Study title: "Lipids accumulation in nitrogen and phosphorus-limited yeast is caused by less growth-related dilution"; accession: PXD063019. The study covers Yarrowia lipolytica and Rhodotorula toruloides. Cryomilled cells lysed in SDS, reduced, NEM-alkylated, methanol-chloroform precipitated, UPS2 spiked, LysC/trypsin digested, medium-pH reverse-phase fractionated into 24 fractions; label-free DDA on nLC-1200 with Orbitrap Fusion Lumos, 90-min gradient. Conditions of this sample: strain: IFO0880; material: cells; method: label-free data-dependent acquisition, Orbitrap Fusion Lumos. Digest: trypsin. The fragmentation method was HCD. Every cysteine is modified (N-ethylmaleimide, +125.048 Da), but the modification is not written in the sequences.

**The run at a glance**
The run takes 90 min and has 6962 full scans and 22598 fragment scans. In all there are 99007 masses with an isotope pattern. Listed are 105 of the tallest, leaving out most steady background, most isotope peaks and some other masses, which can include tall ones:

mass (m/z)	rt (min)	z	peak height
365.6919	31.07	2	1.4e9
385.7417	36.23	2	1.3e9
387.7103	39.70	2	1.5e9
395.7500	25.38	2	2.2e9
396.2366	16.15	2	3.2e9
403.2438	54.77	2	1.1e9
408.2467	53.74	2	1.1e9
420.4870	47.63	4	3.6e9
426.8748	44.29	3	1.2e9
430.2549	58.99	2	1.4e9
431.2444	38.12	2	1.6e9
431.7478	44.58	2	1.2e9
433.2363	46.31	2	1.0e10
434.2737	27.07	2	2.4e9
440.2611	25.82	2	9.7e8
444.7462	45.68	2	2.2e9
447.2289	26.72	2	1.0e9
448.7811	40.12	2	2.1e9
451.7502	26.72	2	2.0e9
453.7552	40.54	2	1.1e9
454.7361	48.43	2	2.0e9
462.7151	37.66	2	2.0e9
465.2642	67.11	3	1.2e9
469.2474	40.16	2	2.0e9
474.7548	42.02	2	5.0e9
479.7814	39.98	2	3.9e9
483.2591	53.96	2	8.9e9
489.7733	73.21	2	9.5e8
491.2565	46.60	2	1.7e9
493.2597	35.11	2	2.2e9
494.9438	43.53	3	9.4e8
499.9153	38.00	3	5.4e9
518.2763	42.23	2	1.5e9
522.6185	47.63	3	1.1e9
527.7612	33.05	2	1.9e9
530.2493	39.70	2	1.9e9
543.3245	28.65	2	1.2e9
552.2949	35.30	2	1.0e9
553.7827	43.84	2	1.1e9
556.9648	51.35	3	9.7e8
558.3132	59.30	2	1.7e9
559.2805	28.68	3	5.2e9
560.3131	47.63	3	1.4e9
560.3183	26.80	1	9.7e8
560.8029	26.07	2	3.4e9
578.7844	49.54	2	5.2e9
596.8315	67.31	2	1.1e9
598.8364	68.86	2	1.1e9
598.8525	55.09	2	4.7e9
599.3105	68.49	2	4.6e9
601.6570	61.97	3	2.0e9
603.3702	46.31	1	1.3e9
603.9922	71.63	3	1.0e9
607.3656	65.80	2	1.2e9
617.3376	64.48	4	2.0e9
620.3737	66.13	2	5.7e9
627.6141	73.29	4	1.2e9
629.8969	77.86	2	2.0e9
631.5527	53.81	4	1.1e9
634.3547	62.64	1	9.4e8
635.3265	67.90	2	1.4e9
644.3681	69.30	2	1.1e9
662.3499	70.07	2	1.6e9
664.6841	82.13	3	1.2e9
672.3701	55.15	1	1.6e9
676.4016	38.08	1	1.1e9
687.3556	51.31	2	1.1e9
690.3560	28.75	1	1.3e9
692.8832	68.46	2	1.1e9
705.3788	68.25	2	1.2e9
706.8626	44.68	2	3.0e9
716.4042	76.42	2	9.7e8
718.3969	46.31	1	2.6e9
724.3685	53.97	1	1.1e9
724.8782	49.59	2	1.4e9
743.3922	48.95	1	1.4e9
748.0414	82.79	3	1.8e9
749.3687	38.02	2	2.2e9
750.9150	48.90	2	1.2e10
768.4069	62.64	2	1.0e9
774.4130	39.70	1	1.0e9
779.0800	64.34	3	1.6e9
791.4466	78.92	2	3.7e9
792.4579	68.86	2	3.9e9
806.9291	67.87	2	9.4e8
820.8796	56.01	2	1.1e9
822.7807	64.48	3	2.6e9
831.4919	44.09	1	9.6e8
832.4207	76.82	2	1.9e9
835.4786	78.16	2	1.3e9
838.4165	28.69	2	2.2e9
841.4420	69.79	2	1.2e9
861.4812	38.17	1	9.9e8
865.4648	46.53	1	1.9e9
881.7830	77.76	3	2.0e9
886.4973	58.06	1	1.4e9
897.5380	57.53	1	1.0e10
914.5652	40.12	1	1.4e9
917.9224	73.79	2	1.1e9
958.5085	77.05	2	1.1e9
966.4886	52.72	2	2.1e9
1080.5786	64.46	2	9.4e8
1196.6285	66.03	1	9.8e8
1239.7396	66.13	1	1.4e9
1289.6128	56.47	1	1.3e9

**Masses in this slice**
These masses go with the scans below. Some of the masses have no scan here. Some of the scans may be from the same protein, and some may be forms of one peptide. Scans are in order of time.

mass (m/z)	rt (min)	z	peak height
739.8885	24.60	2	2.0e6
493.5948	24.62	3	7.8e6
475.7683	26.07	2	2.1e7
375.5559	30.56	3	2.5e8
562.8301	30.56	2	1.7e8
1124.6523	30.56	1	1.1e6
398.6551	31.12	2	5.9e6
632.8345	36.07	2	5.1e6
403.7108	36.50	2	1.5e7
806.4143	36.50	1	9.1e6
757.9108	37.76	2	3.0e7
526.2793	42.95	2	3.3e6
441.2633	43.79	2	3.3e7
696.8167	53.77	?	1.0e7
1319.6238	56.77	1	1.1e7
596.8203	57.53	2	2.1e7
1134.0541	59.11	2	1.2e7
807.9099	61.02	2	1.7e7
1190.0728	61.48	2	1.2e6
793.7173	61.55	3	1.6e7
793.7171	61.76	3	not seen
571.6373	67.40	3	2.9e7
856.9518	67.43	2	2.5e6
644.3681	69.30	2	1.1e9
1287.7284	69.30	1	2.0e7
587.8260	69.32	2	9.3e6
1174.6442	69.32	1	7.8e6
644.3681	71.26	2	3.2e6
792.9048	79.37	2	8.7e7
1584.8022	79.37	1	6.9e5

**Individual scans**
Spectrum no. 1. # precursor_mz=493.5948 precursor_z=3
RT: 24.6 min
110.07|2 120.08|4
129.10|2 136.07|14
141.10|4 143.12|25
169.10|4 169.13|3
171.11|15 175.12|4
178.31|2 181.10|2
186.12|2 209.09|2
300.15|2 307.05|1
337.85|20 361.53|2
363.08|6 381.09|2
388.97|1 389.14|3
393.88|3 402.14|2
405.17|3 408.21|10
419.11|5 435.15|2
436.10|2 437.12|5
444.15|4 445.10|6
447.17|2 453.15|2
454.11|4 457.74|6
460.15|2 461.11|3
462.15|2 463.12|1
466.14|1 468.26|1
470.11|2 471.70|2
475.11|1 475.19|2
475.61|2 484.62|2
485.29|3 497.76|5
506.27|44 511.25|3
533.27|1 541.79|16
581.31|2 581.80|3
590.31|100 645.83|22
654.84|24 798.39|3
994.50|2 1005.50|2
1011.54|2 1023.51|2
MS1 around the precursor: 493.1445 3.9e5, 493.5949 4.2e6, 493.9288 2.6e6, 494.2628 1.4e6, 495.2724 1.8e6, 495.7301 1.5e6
Peak identities: {"175.12": "y1 +R", "485.29": "y4 +GPR", "408.21": "y7(2+) +SNE", "457.74": "y8(2+) +V", "1011.54": "y9 +P", "506.27": "y9(2+)", "541.79": "y10(2+) +A", "590.31": "y11(2+) +P", "393.88": "y11(3+)", "654.84": "y12(2+) +E", "171.11": "b2 +AV", "300.15": "b3 +E", "468.26": "y4-NH3", "798.39": "y7-NH3", "994.50": "y9-NH3", "497.76": "y9-NH3(2+)", "533.27": "y10-NH3(2+)", "581.31": "y11-H2O(2+)", "581.80": "y11-NH3(2+)", "645.83": "y12-H2O(2+)", "143.12": "a2", "141.10": "int(PA-CO)", "169.10": "int(PA)"}
Putative peptide: AVEPAPVSNEGPRR [99%]
Protein: BY PROTMAP: gi|472587049|gb|EMS24548.1| MFS transporter, siderochrome-iron transporter [Rhodosporidium toruloides NP11] gi|647394766|emb|CDR36000.1| RHTO0S01e11980g1_1 [Rhodosporidium toruloides] (FGENESH: predicted gene_2.369, A0A0K3C6P7)

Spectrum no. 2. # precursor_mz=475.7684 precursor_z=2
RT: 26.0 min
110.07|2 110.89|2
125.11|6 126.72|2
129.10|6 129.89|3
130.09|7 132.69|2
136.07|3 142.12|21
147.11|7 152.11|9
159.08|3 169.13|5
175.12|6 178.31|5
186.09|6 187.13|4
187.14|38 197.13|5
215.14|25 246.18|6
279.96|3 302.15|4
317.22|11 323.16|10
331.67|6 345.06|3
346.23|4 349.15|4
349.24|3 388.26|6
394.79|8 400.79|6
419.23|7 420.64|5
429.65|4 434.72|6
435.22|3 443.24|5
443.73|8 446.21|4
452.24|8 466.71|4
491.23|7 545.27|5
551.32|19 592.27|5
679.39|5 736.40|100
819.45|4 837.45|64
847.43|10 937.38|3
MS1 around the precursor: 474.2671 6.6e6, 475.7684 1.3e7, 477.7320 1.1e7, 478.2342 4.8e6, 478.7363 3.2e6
Peak identities: {"147.11": "y1 +K", "246.18": "y2 +V", "317.22": "y3 +A", "388.26": "y4 +A", "551.32": "y5 +Y", "679.39": "y6 +Q", "736.40": "y7 +G", "837.45": "y8 +T", "419.23": "y8(2+)", "215.14": "b2 +LT", "129.10": "y1-H2O", "130.09": "y1-NH3", "819.45": "y8-H2O", "197.13": "b2-H2O", "545.27": "b5-H2O", "187.14": "a2", "159.08": "int(TG)", "186.09": "int(GQ)", "349.15": "int(GQY)", "136.07": "Y immonium"}
Putative peptide: LTGQYAAVK [99%]
Protein: non-specific serine/threonine protein kinase (FGENESH: predicted gene_9.87, A0A0K3CKC1)

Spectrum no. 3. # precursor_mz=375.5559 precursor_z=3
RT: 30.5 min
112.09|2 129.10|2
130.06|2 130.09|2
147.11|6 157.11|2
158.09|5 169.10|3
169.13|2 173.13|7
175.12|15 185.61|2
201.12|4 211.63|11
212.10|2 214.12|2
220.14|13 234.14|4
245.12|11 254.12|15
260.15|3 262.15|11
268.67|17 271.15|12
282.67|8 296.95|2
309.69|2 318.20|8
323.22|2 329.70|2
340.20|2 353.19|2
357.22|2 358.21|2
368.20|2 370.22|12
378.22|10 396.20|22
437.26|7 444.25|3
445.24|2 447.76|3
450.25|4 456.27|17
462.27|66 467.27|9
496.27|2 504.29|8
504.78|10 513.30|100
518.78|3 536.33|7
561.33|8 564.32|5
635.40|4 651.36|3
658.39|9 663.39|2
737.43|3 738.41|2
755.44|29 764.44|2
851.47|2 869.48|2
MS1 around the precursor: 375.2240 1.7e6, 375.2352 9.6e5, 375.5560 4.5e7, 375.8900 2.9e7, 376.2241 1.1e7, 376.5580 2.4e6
Peak identities: {"175.12": "y1 +R", "462.27": "y4 +SLS", "561.33": "y5 +V", "658.39": "y6 +P", "329.70": "y6(2+)", "755.44": "y7 +P", "378.22": "y7(2+)", "456.27": "y8(2+) +R", "513.30": "y9(2+) +N", "214.12": "b2 +VN", "370.22": "b3 +R", "185.61": "b3(2+)", "467.27": "b4 +P", "234.14": "b4(2+)", "564.32": "b5 +P", "282.67": "b5(2+)", "663.39": "b6 +V", "157.11": "y1-H2O", "158.09": "y1-NH3", "245.12": "y2-NH3", "357.22": "y3-H2O", "358.21": "y3-NH3", "444.25": "y4-H2O", "445.24": "y4-NH3", "737.43": "y7-H2O", "738.41": "y7-NH3", "447.76": "y8-NH3(2+)", "504.29": "y9-H2O(2+)", "504.78": "y9-NH3(2+)", "353.19": "b3-NH3", "450.25": "b4-NH3", "536.33": "a5", "635.40": "a6", "173.13": "int(SL-CO)", "201.12": "int(SL)", "271.15": "int(NR)", "368.20": "int(NRP)", "112.09": "R-NH3 immonium"}
Putative peptide: VNRPPVSLSR [99%]
Protein: 60S ribosomal protein l18 (Rt10032_c12g4689, A0A511KJW4)

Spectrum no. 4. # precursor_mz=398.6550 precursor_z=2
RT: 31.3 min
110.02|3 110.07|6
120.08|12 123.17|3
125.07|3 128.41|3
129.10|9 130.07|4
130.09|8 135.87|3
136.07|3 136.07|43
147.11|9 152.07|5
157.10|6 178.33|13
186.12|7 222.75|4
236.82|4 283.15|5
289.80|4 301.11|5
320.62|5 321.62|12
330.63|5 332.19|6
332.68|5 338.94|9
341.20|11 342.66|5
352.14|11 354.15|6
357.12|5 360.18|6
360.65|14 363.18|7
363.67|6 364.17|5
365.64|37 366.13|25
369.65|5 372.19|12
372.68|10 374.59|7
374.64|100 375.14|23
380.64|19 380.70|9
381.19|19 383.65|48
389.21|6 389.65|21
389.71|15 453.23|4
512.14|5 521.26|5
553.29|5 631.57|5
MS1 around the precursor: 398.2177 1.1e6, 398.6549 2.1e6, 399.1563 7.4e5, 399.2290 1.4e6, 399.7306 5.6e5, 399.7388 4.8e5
Peak identities: -
Putative peptide: not identified

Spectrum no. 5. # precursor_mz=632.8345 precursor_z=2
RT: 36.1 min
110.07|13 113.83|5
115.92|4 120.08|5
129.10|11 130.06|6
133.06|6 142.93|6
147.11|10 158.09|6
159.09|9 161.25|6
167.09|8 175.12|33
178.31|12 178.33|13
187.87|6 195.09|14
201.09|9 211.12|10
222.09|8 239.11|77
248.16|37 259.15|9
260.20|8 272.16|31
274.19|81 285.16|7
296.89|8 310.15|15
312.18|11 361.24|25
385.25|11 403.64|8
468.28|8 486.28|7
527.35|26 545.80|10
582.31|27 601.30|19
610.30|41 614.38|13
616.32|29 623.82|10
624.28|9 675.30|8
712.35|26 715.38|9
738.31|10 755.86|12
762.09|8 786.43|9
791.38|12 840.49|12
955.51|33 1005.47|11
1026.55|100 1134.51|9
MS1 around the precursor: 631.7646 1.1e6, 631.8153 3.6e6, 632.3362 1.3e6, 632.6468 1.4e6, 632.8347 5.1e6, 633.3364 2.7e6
Peak identities: {"147.11": "y1 +K", "260.20": "y2 +L", "527.35": "y5 +PLG", "840.49": "y8 +QAN", "955.51": "y9 +D", "1026.55": "y10 +A", "582.31": "y11(2+) +H", "239.11": "b2 +TH", "310.15": "b3 +A", "738.31": "b7", "1005.47": "b10 +PLG", "129.10": "y1-H2O", "211.12": "a2", "623.82": "prec-H2O(2+)", "110.07": "H immonium"}
Putative peptide: THADQANPLGLK [99%]
Protein: JmjC domain-containing protein (FGENESH: predicted gene_5.504, A0A0K3CDV1)

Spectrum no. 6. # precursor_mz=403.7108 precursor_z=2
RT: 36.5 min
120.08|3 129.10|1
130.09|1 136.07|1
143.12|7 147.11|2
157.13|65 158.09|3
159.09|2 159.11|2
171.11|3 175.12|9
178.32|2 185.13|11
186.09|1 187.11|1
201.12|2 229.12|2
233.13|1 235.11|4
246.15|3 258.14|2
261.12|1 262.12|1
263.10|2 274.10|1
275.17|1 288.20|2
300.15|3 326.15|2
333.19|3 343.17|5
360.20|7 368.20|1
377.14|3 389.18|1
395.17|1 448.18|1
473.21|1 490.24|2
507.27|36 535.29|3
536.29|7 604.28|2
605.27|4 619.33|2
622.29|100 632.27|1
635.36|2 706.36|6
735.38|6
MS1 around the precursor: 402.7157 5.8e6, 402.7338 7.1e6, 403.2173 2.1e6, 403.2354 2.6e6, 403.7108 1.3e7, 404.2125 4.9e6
Peak identities: {"175.12": "y1 +R", "246.15": "y2 +A", "360.20": "y3 +N", "507.27": "y4 +F", "622.29": "y5 +D", "735.38": "y6 +L", "368.20": "y6(2+)", "185.13": "b2 +AL", "300.15": "b3 +D", "158.09": "y1-NH3", "343.17": "y3-NH3", "490.24": "y4-NH3", "604.28": "y5-H2O", "605.27": "y5-NH3", "157.13": "a2", "186.09": "int(NA)", "201.12": "int(LD-CO)", "229.12": "int(LD)", "235.11": "int(DF-CO)", "262.12": "int(FN)", "263.10": "int(DF)", "377.14": "int(DFN)", "448.18": "int(DFNA)", "120.08": "F immonium"}
Putative peptide: ALDFNAR [99%]
Protein: RRM domain-containing protein (AAT19DRAFT_12053, A0A2T0AF58)

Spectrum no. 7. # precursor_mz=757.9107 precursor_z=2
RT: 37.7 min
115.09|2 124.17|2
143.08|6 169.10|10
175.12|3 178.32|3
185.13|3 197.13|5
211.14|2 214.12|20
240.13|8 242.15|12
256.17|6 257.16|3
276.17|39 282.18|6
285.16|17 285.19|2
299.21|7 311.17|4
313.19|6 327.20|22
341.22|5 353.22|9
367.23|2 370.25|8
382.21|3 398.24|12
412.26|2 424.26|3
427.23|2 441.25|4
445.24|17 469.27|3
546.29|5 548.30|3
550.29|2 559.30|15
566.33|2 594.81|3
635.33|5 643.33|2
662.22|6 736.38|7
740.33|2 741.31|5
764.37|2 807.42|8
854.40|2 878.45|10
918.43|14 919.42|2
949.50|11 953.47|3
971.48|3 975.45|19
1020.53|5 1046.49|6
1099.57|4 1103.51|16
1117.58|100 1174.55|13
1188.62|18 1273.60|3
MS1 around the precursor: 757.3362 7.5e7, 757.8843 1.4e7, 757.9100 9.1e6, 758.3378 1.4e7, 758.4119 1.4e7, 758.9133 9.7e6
Peak identities: {"548.30": "y5", "635.33": "y6 +S", "736.38": "y7 +T", "807.42": "y8 +A", "878.45": "y9 +A", "949.50": "y10 +A", "1020.53": "y11 +A", "1117.58": "y12 +P", "559.30": "y12(2+)", "1188.62": "y13 +A", "594.81": "y13(2+)", "143.08": "b2 +AA", "214.12": "b3 +A", "327.20": "b4 +L", "398.24": "b5 +A", "566.33": "b7 +PA", "1099.57": "y12-H2O", "550.29": "y12-H2O(2+)", "115.09": "a2", "299.21": "a4", "370.25": "a5", "169.10": "int(AP)", "185.13": "int(AL)", "240.13": "int(APA)", "256.17": "int(AAL)", "282.18": "int(LAP)", "285.16": "int(AAAA)", "311.17": "int(APAA)", "353.22": "int(ALAP)", "382.21": "int(PAAAA)"}
Putative peptide: AAALAPAAAATSSNTVK [99%]
Protein: G2/mitotic-specific cyclin CYB1 (AAT19DRAFT_9372, A0A2T0A219)

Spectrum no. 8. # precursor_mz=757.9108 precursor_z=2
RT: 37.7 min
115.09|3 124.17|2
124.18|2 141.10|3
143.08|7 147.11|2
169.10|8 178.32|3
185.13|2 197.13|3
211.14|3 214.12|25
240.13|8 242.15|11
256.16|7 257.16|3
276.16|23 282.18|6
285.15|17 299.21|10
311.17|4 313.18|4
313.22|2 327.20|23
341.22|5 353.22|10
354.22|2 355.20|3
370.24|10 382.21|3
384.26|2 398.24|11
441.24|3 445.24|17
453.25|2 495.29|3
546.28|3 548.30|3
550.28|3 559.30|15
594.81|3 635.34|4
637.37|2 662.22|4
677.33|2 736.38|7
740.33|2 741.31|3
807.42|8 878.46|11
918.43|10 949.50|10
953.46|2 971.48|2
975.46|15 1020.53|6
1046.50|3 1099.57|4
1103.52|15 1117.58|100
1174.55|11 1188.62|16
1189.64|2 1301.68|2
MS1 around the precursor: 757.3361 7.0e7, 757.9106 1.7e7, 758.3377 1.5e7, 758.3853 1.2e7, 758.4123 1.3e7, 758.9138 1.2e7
The same precursor as scan 7 and at about the same time. Recurring here: scan 7's y8, y9, y10, y11, y12, y12(2+), y13 and y13(2+).
Peak identities: {"147.11": "y1 +K", "548.30": "y5", "635.34": "y6 +S", "736.38": "y7 +T", "807.42": "y8 +A", "878.46": "y9 +A", "949.50": "y10 +A", "1020.53": "y11 +A", "1117.58": "y12 +P", "559.30": "y12(2+)", "1188.62": "y13 +A", "594.81": "y13(2+)", "1301.68": "y14 +L", "143.08": "b2 +AA", "214.12": "b3 +A", "327.20": "b4 +L", "398.24": "b5 +A", "495.29": "b6 +P", "637.37": "b8 +AA", "1099.57": "y12-H2O", "550.28": "y12-H2O(2+)", "115.09": "a2", "299.21": "a4", "370.24": "a5", "141.10": "int(AP-CO)", "169.10": "int(AP)", "185.13": "int(AL)", "240.13": "int(APA)", "256.16": "int(AAL)", "282.18": "int(LAP)", "285.15": "int(AAAA)", "311.17": "int(APAA)", "353.22": "int(ALAP)", "382.21": "int(PAAAA)"}
Putative peptide: AAALAPAAAATSSNTVK [99%]
Protein: G2/mitotic-specific cyclin CYB1 (AAT19DRAFT_9372, A0A2T0A219)

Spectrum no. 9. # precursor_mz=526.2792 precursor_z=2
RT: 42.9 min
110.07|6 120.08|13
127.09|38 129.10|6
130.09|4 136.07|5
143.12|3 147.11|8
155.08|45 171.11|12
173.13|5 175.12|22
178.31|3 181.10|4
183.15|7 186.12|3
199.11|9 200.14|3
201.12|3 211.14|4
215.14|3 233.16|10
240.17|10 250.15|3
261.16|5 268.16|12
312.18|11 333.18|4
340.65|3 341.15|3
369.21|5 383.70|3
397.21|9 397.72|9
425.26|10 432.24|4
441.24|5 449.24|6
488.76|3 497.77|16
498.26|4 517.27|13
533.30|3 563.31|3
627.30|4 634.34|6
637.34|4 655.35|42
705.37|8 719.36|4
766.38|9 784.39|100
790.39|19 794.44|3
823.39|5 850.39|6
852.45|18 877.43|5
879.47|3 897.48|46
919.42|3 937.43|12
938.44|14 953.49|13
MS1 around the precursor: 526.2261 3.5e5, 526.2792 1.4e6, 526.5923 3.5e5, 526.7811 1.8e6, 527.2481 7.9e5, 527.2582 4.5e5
Peak identities: {"175.12": "y1 +R", "312.18": "y2 +H", "425.26": "y3 +I", "655.35": "y5 +ET", "784.39": "y6 +E", "897.48": "y7 +I", "449.24": "y7(2+)", "497.77": "y8(2+) +P", "155.08": "b2 +GP", "268.16": "b3 +I", "397.21": "b4 +E", "627.30": "b6 +ET", "877.43": "b8 +IH", "637.34": "y5-H2O", "766.38": "y6-H2O", "383.70": "y6-H2O(2+)", "879.47": "y7-H2O", "488.76": "y8-H2O(2+)", "250.15": "b3-H2O", "127.09": "a2", "240.17": "a3", "369.21": "a4", "517.27": "prec-H2O(2+)", "183.15": "int(PI-CO)", "211.14": "int(PI)", "215.14": "int(TI)", "110.07": "H immonium"}
Putative peptide: GPIEETIHR [99%]
Protein: BY PROTMAP: gi|472585459|gb|EMS23013.1| Usp (Universal stress protein) family protein [Rhodosporidium toruloides NP11] gi|647399427|emb|CDR44189.1| RHTO0S09e01024g1_1 [Rhodosporidium toruloides] (FGENESH: predicted gene_11.294, A0A0K3CMM8)

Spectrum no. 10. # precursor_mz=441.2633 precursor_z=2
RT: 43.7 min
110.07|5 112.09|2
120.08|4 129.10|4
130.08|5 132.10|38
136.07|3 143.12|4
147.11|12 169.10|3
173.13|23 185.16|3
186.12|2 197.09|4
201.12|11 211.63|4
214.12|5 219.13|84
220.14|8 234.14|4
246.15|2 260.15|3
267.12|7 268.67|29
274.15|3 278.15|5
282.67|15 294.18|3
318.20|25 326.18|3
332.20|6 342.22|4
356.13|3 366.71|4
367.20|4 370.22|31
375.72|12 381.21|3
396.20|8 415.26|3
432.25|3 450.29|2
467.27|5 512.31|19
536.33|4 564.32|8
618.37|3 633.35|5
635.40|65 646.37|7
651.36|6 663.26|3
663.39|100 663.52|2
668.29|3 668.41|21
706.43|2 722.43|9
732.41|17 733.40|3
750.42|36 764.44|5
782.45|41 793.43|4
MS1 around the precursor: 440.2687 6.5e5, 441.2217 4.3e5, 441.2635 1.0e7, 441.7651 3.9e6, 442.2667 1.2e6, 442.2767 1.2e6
Against scan 3, the neutral mass is about 243.13 Da lighter. Shared peaks include that scan's b2, b3, b4, b4(2+), b5, b5(2+) and b6. Shifted by that mass: that scan's y4 to 219.13 (y2 here), y5 to 318.20 (y3 here), y6 to 415.26 (y4 here), y7 to 512.31 (y5 here).
Peak identities: {"132.10": "y1 +L", "219.13": "y2 +S", "318.20": "y3 +V", "415.26": "y4 +P", "512.31": "y5 +P", "668.41": "y6 +R", "782.45": "y7 +N", "214.12": "b2 +VN", "370.22": "b3 +R", "467.27": "b4 +P", "234.14": "b4(2+)", "564.32": "b5 +P", "282.67": "b5(2+)", "663.39": "b6 +V", "332.20": "b6(2+)", "750.42": "b7 +S", "375.72": "b7(2+)", "201.12": "y2-H2O", "764.44": "y7-H2O", "197.09": "b2-NH3", "274.15": "b5-NH3(2+)", "646.37": "b6-NH3", "732.41": "b7-H2O", "733.40": "b7-NH3", "366.71": "b7-H2O(2+)", "367.20": "b7-NH3(2+)", "186.12": "a2", "342.22": "a3", "536.33": "a5", "635.40": "a6", "722.43": "a7", "432.25": "prec-H2O(2+)", "294.18": "int(PPV)", "381.21": "int(PPVS)", "112.09": "R-NH3 immonium"}
Putative peptide: VNRPPVSL [99%]
Protein: 60S ribosomal protein l18 (Rt10032_c12g4689, A0A511KJW4)

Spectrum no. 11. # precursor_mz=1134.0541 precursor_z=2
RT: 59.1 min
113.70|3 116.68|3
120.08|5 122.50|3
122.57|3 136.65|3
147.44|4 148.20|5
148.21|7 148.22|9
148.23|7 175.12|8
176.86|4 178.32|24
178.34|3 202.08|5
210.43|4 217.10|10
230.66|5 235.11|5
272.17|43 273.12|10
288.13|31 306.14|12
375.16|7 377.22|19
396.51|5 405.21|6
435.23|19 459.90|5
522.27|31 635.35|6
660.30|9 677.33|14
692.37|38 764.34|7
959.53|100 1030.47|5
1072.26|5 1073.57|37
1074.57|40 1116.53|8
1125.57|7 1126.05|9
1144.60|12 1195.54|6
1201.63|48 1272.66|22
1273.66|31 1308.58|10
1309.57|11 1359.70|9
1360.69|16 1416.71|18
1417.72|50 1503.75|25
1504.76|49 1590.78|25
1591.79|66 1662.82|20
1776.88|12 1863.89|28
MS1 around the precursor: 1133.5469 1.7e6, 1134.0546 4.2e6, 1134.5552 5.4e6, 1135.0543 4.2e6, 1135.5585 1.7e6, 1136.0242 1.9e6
Peak identities: {"175.12": "y1 +R", "272.17": "y2 +P", "435.23": "y3 +Y", "522.27": "y4 +S", "635.35": "y5 +L", "692.37": "y6 +G", "959.53": "y9 +PGL", "1073.57": "y10 +N", "1144.60": "y11 +A", "1201.63": "y12 +G", "1272.66": "y13 +A", "1359.70": "y14 +S", "1416.71": "y15 +G", "1503.75": "y16 +S", "1590.78": "y17 +S", "235.11": "b2 +FS", "306.14": "b3 +A", "405.21": "b4 +V", "677.33": "b7 +SNA", "764.34": "b8 +S", "1308.58": "b15", "217.10": "b2-H2O", "288.13": "b3-H2O", "660.30": "b7-NH3", "377.22": "a4", "202.08": "int(SN)", "273.12": "int(SNA)", "120.08": "F immonium", "1074.57": "y10 isotope", "1273.66": "y13 isotope"}
Putative peptide: FSAVSNASSGSAGANPGLGLSYPR [99%]
Protein: non-specific serine/threonine protein kinase (FGENESH: predicted gene_9.87, A0A0K3CKC1)

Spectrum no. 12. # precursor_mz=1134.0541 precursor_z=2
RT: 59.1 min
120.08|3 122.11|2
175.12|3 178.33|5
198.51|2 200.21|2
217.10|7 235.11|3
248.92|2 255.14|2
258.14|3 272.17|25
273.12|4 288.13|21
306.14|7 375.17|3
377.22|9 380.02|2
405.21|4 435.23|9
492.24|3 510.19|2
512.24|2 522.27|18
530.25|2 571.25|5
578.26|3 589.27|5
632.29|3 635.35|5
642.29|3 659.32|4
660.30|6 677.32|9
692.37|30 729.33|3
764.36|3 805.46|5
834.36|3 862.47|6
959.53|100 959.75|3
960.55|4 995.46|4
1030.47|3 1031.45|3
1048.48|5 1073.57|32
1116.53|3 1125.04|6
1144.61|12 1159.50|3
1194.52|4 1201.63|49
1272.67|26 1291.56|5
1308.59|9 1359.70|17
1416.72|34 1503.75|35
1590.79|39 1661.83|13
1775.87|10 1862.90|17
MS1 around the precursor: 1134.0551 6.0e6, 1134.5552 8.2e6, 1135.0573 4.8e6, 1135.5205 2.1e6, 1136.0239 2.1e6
Same precursor as scan 11 and at about the same time. Shared peaks include that scan's y10, y11, y12, y13, y14, y15, y16 and y17.
Peak identities: {"175.12": "y1 +R", "272.17": "y2 +P", "435.23": "y3 +Y", "522.27": "y4 +S", "635.35": "y5 +L", "692.37": "y6 +G", "805.46": "y7 +L", "862.47": "y8 +G", "959.53": "y9 +P", "1073.57": "y10 +N", "1144.61": "y11 +A", "1201.63": "y12 +G", "1272.67": "y13 +A", "1359.70": "y14 +S", "1416.72": "y15 +G", "1503.75": "y16 +S", "1590.79": "y17 +S", "1661.83": "y18 +A", "1775.87": "y19 +N", "1862.90": "y20 +S", "235.11": "b2 +FS", "306.14": "b3 +A", "405.21": "b4 +V", "492.24": "b5 +S", "677.32": "b7 +NA", "764.36": "b8 +S", "1194.52": "b14", "1308.59": "b15 +N", "255.14": "y2-NH3", "217.10": "b2-H2O", "288.13": "b3-H2O", "589.27": "b6-NH3", "659.32": "b7-H2O", "660.30": "b7-NH3", "834.36": "b9-NH3", "1048.48": "b12-H2O", "1291.56": "b15-NH3", "377.22": "a4", "1125.04": "prec-H2O(2+)", "258.14": "int(SAV)", "273.12": "int(SNA)", "120.08": "F immonium"}
Putative peptide: FSAVSNASSGSAGANPGLGLSYPR [99%]
Protein: non-specific serine/threonine protein kinase (FGENESH: predicted gene_9.87, A0A0K3CKC1)

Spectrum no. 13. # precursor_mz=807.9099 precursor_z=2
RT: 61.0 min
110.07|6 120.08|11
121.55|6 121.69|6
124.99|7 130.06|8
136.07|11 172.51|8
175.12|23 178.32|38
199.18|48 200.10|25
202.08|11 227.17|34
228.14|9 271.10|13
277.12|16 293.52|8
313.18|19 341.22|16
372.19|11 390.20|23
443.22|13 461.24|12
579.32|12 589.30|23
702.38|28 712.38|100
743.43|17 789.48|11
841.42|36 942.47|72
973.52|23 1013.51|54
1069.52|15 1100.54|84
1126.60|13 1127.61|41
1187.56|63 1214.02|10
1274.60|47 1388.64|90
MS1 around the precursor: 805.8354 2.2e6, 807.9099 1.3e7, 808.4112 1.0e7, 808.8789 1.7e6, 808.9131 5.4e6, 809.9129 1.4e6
Peak identities: {"175.12": "y1 +R", "712.38": "y5", "841.42": "y6 +E", "942.47": "y7 +T", "1013.51": "y8 +A", "1100.54": "y9 +S", "1187.56": "y10 +S", "1274.60": "y11 +S", "1388.64": "y12 +N", "227.17": "b2 +IL", "341.22": "b3 +N", "199.18": "a2", "202.08": "int(NS)", "228.14": "int(LN)"}
Putative peptide: ILNSSSATEPCLVR [99%]
Protein: sterol 22-desaturase (AAT19DRAFT_11716, A0A2S9ZWG3)

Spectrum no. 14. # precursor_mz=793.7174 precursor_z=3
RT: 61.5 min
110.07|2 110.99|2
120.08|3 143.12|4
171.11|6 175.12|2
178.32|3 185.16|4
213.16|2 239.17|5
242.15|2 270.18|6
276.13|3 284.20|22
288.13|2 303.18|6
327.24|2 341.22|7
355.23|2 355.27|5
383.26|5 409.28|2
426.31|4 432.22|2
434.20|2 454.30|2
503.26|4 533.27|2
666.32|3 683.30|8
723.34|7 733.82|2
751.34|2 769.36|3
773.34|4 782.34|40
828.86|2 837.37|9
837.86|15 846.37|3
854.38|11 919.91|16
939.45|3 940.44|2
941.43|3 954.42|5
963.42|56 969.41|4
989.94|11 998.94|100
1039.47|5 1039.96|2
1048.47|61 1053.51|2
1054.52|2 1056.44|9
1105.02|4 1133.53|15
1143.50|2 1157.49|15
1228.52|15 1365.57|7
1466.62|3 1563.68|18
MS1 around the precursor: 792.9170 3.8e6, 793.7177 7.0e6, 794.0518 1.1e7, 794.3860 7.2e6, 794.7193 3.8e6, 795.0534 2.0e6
Peak identities: {"175.12": "y1 +R", "303.18": "y2 +Q", "432.22": "y3 +E", "503.26": "y4 +A", "666.32": "y5 +Y", "723.34": "y6 +G", "854.38": "y7 +M", "969.41": "y8 +D", "1056.44": "y9 +S", "1157.49": "y10 +T", "1228.52": "y11 +A", "1365.57": "y12 +H", "683.30": "y12(2+)", "1466.62": "y13 +T", "733.82": "y13(2+)", "1563.68": "y14 +P", "782.34": "y14(2+)", "846.37": "y15(2+) +Q", "919.91": "y16(2+) +F", "963.42": "y17(2+) +S", "998.94": "y18(2+) +A", "1048.47": "y19(2+) +V", "1105.02": "y20(2+) +I", "1133.53": "y21(2+) +G", "171.11": "b2 +LG", "284.20": "b3 +I", "383.26": "b4 +V", "454.30": "b5 +A", "773.34": "y14-H2O(2+)", "837.86": "y15-NH3(2+)", "954.42": "y17-H2O(2+)", "989.94": "y18-H2O(2+)", "1039.47": "y19-H2O(2+)", "1039.96": "y19-NH3(2+)", "143.12": "a2", "355.27": "a4", "426.31": "a5", "185.16": "int(IV-CO)", "213.16": "int(IV)", "270.18": "int(GIV)", "276.13": "int(FQ)", "341.22": "int(GIVA)", "434.20": "int(ASFQ)", "110.07": "H immonium", "120.08": "F immonium"}
Putative peptide: LGIVASFQPTHATSDMGYAEQR [99%]
Protein: BY PROTMAP: gi|472582460|gb|EMS20146.1| amidohydrolase family protein [Rhodosporidium toruloides NP11] gi|647402412|emb|CDR48666.1| RHTO0S19e01992g1_1 [Rhodosporidium toruloides] (FGENESH: predicted gene_13.230, A0A0K3CLK1)

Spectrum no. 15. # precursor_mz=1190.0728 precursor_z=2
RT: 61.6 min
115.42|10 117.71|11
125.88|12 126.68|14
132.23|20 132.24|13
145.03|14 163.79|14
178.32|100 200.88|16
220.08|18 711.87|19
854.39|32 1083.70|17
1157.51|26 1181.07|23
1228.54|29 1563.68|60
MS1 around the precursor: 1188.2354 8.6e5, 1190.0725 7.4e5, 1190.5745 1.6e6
Same neutral mass as scan 14, in a different charge state and at about the same time. Recurring here: scan 14's y7, y10, y11 and y14.
Peak identities: {"854.39": "y7", "1157.51": "y10 +TSD", "1228.54": "y11 +A", "1563.68": "y14 +PTH", "1181.07": "prec-H2O(2+)"}
Putative peptide: LGIVASFQPTHATSDMGYAEQR [60%]
Protein: BY PROTMAP: gi|472582460|gb|EMS20146.1| amidohydrolase family protein [Rhodosporidium toruloides NP11] gi|647402412|emb|CDR48666.1| RHTO0S19e01992g1_1 [Rhodosporidium toruloides] (FGENESH: predicted gene_13.230, A0A0K3CLK1), if the peptide is right

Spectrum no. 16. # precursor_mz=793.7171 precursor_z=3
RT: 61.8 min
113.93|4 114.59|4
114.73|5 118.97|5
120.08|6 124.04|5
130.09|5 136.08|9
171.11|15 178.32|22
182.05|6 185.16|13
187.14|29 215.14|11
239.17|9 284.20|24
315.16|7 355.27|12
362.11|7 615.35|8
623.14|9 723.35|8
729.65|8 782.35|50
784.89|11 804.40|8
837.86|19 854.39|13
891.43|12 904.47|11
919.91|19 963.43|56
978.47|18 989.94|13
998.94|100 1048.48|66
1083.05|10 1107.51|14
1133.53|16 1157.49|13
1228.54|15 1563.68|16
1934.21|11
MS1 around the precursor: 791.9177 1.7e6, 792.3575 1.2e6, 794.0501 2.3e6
Same precursor as scan 14 and at about the same time. Shared peaks include scan 14's y11, y14, y14(2+), y16(2+), y17(2+), y18(2+), y19(2+) and y21(2+).
Peak identities: {"723.35": "y6", "854.39": "y7 +M", "1157.49": "y10 +TSD", "1228.54": "y11 +A", "1563.68": "y14 +PTH", "782.35": "y14(2+)", "919.91": "y16(2+) +FQ", "963.43": "y17(2+) +S", "998.94": "y18(2+) +A", "1048.48": "y19(2+) +V", "1133.53": "y21(2+) +GI", "171.11": "b2 +LG", "284.20": "b3 +I", "837.86": "y15-NH3(2+)", "989.94": "y18-H2O(2+)", "120.08": "F immonium", "136.08": "Y immonium"}
Putative peptide: LGIVASFQPTHATSDMGYAEQR [99%]
Protein: BY PROTMAP: gi|472582460|gb|EMS20146.1| amidohydrolase family protein [Rhodosporidium toruloides NP11] gi|647402412|emb|CDR48666.1| RHTO0S19e01992g1_1 [Rhodosporidium toruloides] (FGENESH: predicted gene_13.230, A0A0K3CLK1)

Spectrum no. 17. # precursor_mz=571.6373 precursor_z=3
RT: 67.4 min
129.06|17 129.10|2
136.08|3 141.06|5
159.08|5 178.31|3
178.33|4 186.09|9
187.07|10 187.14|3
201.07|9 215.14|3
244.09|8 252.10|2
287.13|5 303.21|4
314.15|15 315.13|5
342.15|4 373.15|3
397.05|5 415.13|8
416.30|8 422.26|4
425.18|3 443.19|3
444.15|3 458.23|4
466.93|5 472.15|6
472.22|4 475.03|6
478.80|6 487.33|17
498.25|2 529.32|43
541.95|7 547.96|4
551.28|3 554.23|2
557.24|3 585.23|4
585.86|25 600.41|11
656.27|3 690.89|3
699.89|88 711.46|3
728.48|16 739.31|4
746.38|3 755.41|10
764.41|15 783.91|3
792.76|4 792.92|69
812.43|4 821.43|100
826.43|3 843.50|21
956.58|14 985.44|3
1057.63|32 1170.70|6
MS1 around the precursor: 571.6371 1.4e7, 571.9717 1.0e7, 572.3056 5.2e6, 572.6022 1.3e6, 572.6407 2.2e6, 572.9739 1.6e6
Peak identities: {"303.21": "y2 +RK", "416.30": "y3 +L", "487.33": "y4 +A", "600.41": "y5 +L", "728.48": "y6 +Q", "843.50": "y7 +D", "422.26": "y7(2+)", "956.58": "y8 +L", "478.80": "y8(2+)", "1057.63": "y9 +T", "529.32": "y9(2+)", "1170.70": "y10 +I", "585.86": "y10(2+)", "699.89": "y11(2+) +C", "764.41": "y12(2+) +E", "792.92": "y13(2+) +G", "821.43": "y14(2+) +G", "547.96": "y14(3+)", "129.06": "b2 +AG", "186.09": "b3 +G", "315.13": "b4 +E", "656.27": "b6 +CI", "985.44": "b9 +TLD", "129.10": "y1-H2O", "711.46": "y6-NH3", "690.89": "y11-H2O(2+)", "755.41": "y12-H2O(2+)", "812.43": "y14-H2O(2+)", "739.31": "b7-H2O", "287.13": "a4", "159.08": "int(GE-CO)", "187.07": "int(GE)", "187.14": "int(IT-CO)", "215.14": "int(IT)", "244.09": "int(DQ)", "314.15": "int(CI-CO)", "342.15": "int(CI)", "415.13": "int(GEC)", "472.15": "int(GGEC)"}
Putative peptide: AGGECITLDQLALRK [99%]
Protein: 60S ribosomal protein l18 (Rt10032_c12g4689, A0A511KJW4)

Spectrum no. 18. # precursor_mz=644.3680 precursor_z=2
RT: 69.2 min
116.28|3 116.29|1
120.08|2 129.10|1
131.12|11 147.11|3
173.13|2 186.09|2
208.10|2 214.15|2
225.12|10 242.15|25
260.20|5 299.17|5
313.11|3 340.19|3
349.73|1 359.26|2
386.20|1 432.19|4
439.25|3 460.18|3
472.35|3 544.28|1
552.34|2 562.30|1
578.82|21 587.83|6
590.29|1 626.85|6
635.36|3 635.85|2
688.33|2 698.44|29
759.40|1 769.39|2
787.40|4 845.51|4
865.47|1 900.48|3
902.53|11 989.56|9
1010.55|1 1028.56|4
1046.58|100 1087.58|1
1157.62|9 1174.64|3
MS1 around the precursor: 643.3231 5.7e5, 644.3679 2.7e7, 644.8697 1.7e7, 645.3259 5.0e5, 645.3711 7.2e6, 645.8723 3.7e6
Peak identities: {"147.11": "y1 +K", "260.20": "y2 +I", "359.26": "y3 +V", "472.35": "y4 +L", "698.44": "y6 +PE", "349.73": "y6(2+)", "845.51": "y7 +F", "902.53": "y8 +G", "989.56": "y9 +S", "1046.58": "y10 +G", "1174.64": "y11 +Q", "587.83": "y11(2+)", "242.15": "b2 +IQ", "299.17": "b3 +G", "386.20": "b4 +S", "590.29": "b6 +GF", "129.10": "y1-H2O", "1157.62": "y11-NH3", "578.82": "y11-H2O(2+)", "225.12": "b2-NH3", "214.15": "a2", "562.30": "a6", "635.36": "prec-H2O(2+)", "635.85": "prec-NH3(2+)", "186.09": "int(QG)", "340.19": "int(PEL)", "439.25": "int(PELV)", "552.34": "int(PELVI)", "120.08": "F immonium"}
Putative peptide: IQGSGFPELVIK [99%]
Protein: RHTO0S01e06172g1_1 (RHTO0S_01e06172g, A0A061ADX9)

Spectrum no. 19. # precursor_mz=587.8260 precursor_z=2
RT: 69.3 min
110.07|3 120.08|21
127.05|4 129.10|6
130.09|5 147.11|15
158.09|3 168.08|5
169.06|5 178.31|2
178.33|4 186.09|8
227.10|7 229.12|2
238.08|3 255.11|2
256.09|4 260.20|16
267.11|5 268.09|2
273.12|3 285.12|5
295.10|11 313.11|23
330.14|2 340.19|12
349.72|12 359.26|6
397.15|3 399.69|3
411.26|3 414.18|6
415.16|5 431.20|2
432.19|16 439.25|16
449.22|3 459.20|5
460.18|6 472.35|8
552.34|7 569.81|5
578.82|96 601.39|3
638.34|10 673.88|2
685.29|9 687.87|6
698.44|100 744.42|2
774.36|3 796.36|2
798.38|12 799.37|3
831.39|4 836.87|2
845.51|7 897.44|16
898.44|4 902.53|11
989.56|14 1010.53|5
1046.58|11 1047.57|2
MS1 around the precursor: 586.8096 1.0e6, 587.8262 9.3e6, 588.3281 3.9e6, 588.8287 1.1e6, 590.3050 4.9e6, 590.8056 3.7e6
Against scan 18, this peptide measures about 113.08 Da lighter. The two peak together, so the shorter may have broken off the longer in the ion source. The peaks in common include that scan's y3, y4, y6, y6(2+), y7, y8, y9 and y10. Shifted by that mass: scan 18's b3 to 186.09 (b2 here), b4 to 273.12 (b3 here).
Peak identities: {"147.11": "y1 +K", "260.20": "y2 +I", "359.26": "y3 +V", "472.35": "y4 +L", "601.39": "y5 +E", "698.44": "y6 +P", "349.72": "y6(2+)", "845.51": "y7 +F", "902.53": "y8 +G", "989.56": "y9 +S", "1046.58": "y10 +G", "186.09": "b2 +QG", "273.12": "b3 +S", "330.14": "b4 +G", "129.10": "y1-H2O", "130.09": "y1-NH3", "168.08": "b2-H2O", "169.06": "b2-NH3", "255.11": "b3-H2O", "256.09": "b3-NH3", "313.11": "b4-NH3", "459.20": "b5-H2O", "460.18": "b5-NH3", "685.29": "b7-H2O", "798.38": "b8-H2O", "897.44": "b9-H2O", "898.44": "b9-NH3", "1010.53": "b10-H2O", "158.09": "a2", "578.82": "prec-H2O(2+)", "227.10": "int(PE)", "340.19": "int(PEL)", "439.25": "int(PELV)", "552.34": "int(PELVI)", "120.08": "F immonium"}
Putative peptide: QGSGFPELVIK [99%]
Protein: RHTO0S01e06172g1_1 (RHTO0S_01e06172g, A0A061ADX9)

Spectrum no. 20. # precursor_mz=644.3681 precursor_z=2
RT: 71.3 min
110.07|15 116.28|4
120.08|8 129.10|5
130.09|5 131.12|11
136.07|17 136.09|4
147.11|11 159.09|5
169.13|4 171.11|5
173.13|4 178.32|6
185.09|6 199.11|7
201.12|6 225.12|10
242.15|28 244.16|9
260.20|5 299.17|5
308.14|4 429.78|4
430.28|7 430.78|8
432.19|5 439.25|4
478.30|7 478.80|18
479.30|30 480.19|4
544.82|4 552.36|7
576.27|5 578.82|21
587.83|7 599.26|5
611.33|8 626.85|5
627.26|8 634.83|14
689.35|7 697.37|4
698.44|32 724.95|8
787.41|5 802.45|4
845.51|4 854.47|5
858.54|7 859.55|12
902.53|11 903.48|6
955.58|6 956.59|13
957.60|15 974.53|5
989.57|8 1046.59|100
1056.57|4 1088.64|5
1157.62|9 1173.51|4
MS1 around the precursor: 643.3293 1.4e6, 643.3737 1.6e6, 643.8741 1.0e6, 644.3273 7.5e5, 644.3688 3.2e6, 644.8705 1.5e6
The same precursor as scan 18, but 2 min later. Shared peaks include scan 18's y1, y2, y6, y7, y8, y9, y10 and y11(2+).
Peak identities: {"147.11": "y1 +K", "260.20": "y2 +I", "698.44": "y6", "845.51": "y7 +F", "902.53": "y8 +G", "989.57": "y9 +S", "1046.59": "y10 +G", "587.83": "y11(2+) +Q", "242.15": "b2 +IQ", "299.17": "b3 +G", "129.10": "y1-H2O", "130.09": "y1-NH3", "1157.62": "y11-NH3", "578.82": "y11-H2O(2+)", "225.12": "b2-NH3", "439.25": "int(PELV)", "120.08": "F immonium"}
Putative peptide: IQGSGFPELVIK [99%]
Protein: RHTO0S01e06172g1_1 (RHTO0S_01e06172g, A0A061ADX9)

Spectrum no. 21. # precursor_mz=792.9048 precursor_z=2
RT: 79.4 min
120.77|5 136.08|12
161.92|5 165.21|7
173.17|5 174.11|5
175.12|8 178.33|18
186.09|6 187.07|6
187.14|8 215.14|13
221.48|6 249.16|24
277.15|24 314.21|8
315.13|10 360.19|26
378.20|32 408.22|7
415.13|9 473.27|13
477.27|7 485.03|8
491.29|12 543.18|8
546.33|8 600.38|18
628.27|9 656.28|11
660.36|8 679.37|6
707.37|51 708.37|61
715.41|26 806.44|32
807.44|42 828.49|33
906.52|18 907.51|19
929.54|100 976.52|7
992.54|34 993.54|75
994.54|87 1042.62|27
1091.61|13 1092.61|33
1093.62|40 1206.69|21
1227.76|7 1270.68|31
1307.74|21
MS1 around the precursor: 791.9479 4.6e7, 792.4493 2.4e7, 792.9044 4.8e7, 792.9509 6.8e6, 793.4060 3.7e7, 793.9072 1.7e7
Relative to scan 17, this peptide measures about 128.10 Da lighter. Recurring here: that scan's b3, b4 and b6. Moved by the same mass: scan 17's y2 to 175.12 (y1 here), y6 to 600.38 (y5 here), y7 to 715.41 (y6 here), y8 to 828.49 (y7 here), y9 to 929.54 (y8 here).
Peak identities: {"175.12": "y1 +R", "600.38": "y5", "715.41": "y6 +D", "828.49": "y7 +L", "929.54": "y8 +T", "1042.62": "y9 +I", "1270.68": "y10 +C", "186.09": "b3 +AGG", "315.13": "b4 +E", "543.18": "b5 +C", "656.28": "b6 +I", "628.27": "a6", "415.13": "int(GEC)"}
Putative peptide: AGGECITLDQLALR [99%]
Protein: 60S ribosomal protein l18 (Rt10032_c12g4689, A0A511KJW4)
Looks chimeric with: LYTLVSVVPTTNFK (2+), giving b2 277.15, b3 378.20, y3 408.22, b4 491.29, y6 707.37, y7 806.44, y9 992.54, y10 1091.61

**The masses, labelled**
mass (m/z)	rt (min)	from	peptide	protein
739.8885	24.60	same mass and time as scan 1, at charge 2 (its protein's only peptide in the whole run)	AVEPAPVSNEGPRR	BY PROTMAP: gi|472587049|gb|EMS24548.1| MFS transporter, siderochrome-iron transporter [Rhodosporidium toruloides NP11] gi|647394766|emb|CDR36000.1| RHTO0S01e11980g1_1 [Rhodosporidium toruloides] (A0A0K3C6P7) (rests on one peptide)
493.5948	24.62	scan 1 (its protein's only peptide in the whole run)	AVEPAPVSNEGPRR	BY PROTMAP: gi|472587049|gb|EMS24548.1| MFS transporter, siderochrome-iron transporter [Rhodosporidium toruloides NP11] gi|647394766|emb|CDR36000.1| RHTO0S01e11980g1_1 [Rhodosporidium toruloides] (A0A0K3C6P7) (rests on one peptide)
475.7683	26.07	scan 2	LTGQYAAVK	non-specific serine/threonine protein kinase (A0A0K3CKC1)
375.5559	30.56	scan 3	VNRPPVSLSR	60S ribosomal protein l18 (A0A511KJW4)
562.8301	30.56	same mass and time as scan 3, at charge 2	VNRPPVSLSR	60S ribosomal protein l18 (A0A511KJW4)
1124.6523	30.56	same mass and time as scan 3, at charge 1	VNRPPVSLSR	60S ribosomal protein l18 (A0A511KJW4)
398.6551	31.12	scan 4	not assigned	-
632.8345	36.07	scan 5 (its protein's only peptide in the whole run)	THADQANPLGLK	JmjC domain-containing protein (A0A0K3CDV1) (rests on one peptide)
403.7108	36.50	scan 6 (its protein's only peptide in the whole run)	ALDFNAR	RRM domain-containing protein (A0A2T0AF58) (rests on one peptide)
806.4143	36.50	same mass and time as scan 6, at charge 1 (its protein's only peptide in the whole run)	ALDFNAR	RRM domain-containing protein (A0A2T0AF58) (rests on one peptide)
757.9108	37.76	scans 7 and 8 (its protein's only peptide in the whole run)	AAALAPAAAATSSNTVK	G2/mitotic-specific cyclin CYB1 (A0A2T0A219) (rests on one peptide)
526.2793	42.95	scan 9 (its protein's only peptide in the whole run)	GPIEETIHR	BY PROTMAP: gi|472585459|gb|EMS23013.1| Usp (Universal stress protein) family protein [Rhodosporidium toruloides NP11] gi|647399427|emb|CDR44189.1| RHTO0S09e01024g1_1 [Rhodosporidium toruloides] (A0A0K3CMM8) (rests on one peptide)
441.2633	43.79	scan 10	VNRPPVSL	60S ribosomal protein l18 (A0A511KJW4)
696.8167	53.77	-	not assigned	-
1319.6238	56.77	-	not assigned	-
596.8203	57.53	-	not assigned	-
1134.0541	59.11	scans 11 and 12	FSAVSNASSGSAGANPGLGLSYPR	non-specific serine/threonine protein kinase (A0A0K3CKC1)
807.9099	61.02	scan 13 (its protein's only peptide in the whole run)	ILNSSSATEPCLVR	sterol 22-desaturase (A0A2S9ZWG3) (rests on one peptide)
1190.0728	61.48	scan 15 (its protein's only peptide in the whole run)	LGIVASFQPTHATSDMGYAEQR (uncertain)	BY PROTMAP: gi|472582460|gb|EMS20146.1| amidohydrolase family protein [Rhodosporidium toruloides NP11] gi|647402412|emb|CDR48666.1| RHTO0S19e01992g1_1 [Rhodosporidium toruloides] (A0A0K3CLK1), if the peptide is right (rests on one peptide)
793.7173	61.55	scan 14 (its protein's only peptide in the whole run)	LGIVASFQPTHATSDMGYAEQR	BY PROTMAP: gi|472582460|gb|EMS20146.1| amidohydrolase family protein [Rhodosporidium toruloides NP11] gi|647402412|emb|CDR48666.1| RHTO0S19e01992g1_1 [Rhodosporidium toruloides] (A0A0K3CLK1) (rests on one peptide)
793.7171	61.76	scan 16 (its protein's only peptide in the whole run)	LGIVASFQPTHATSDMGYAEQR	BY PROTMAP: gi|472582460|gb|EMS20146.1| amidohydrolase family protein [Rhodosporidium toruloides NP11] gi|647402412|emb|CDR48666.1| RHTO0S19e01992g1_1 [Rhodosporidium toruloides] (A0A0K3CLK1) (rests on one peptide)
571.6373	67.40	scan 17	AGGECITLDQLALRK	60S ribosomal protein l18 (A0A511KJW4)
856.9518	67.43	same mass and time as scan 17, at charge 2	AGGECITLDQLALRK	60S ribosomal protein l18 (A0A511KJW4)
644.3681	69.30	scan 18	IQGSGFPELVIK	RHTO0S01e06172g1_1 (A0A061ADX9)
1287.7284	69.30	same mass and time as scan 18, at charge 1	IQGSGFPELVIK	RHTO0S01e06172g1_1 (A0A061ADX9)
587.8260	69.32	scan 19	QGSGFPELVIK	RHTO0S01e06172g1_1 (A0A061ADX9)
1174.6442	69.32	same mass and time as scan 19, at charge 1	QGSGFPELVIK	RHTO0S01e06172g1_1 (A0A061ADX9)
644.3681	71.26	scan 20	IQGSGFPELVIK	RHTO0S01e06172g1_1 (A0A061ADX9)
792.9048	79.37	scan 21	AGGECITLDQLALR	60S ribosomal protein l18 (A0A511KJW4)
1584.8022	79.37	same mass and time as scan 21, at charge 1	AGGECITLDQLALR	60S ribosomal protein l18 (A0A511KJW4)

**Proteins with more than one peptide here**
- Scans 2, 11 and 12: 2 peptides of non-specific serine/threonine protein kinase (FGENESH: predicted gene_9.87, A0A0K3CKC1). These scans cover residues 72-80 and 782-805 of its 1095 residues.
- Scans 3, 10, 17 and 21: 4 peptides of 60S ribosomal protein l18 (Rt10032_c12g4689, A0A511KJW4). These scans cover residues 77-86 and 140-154 of its 208 residues.
- Scans 18, 19 and 20: 2 peptides of RHTO0S01e06172g1_1 (RHTO0S_01e06172g, A0A061ADX9). These scans cover residues 22-33 of its 102 residues.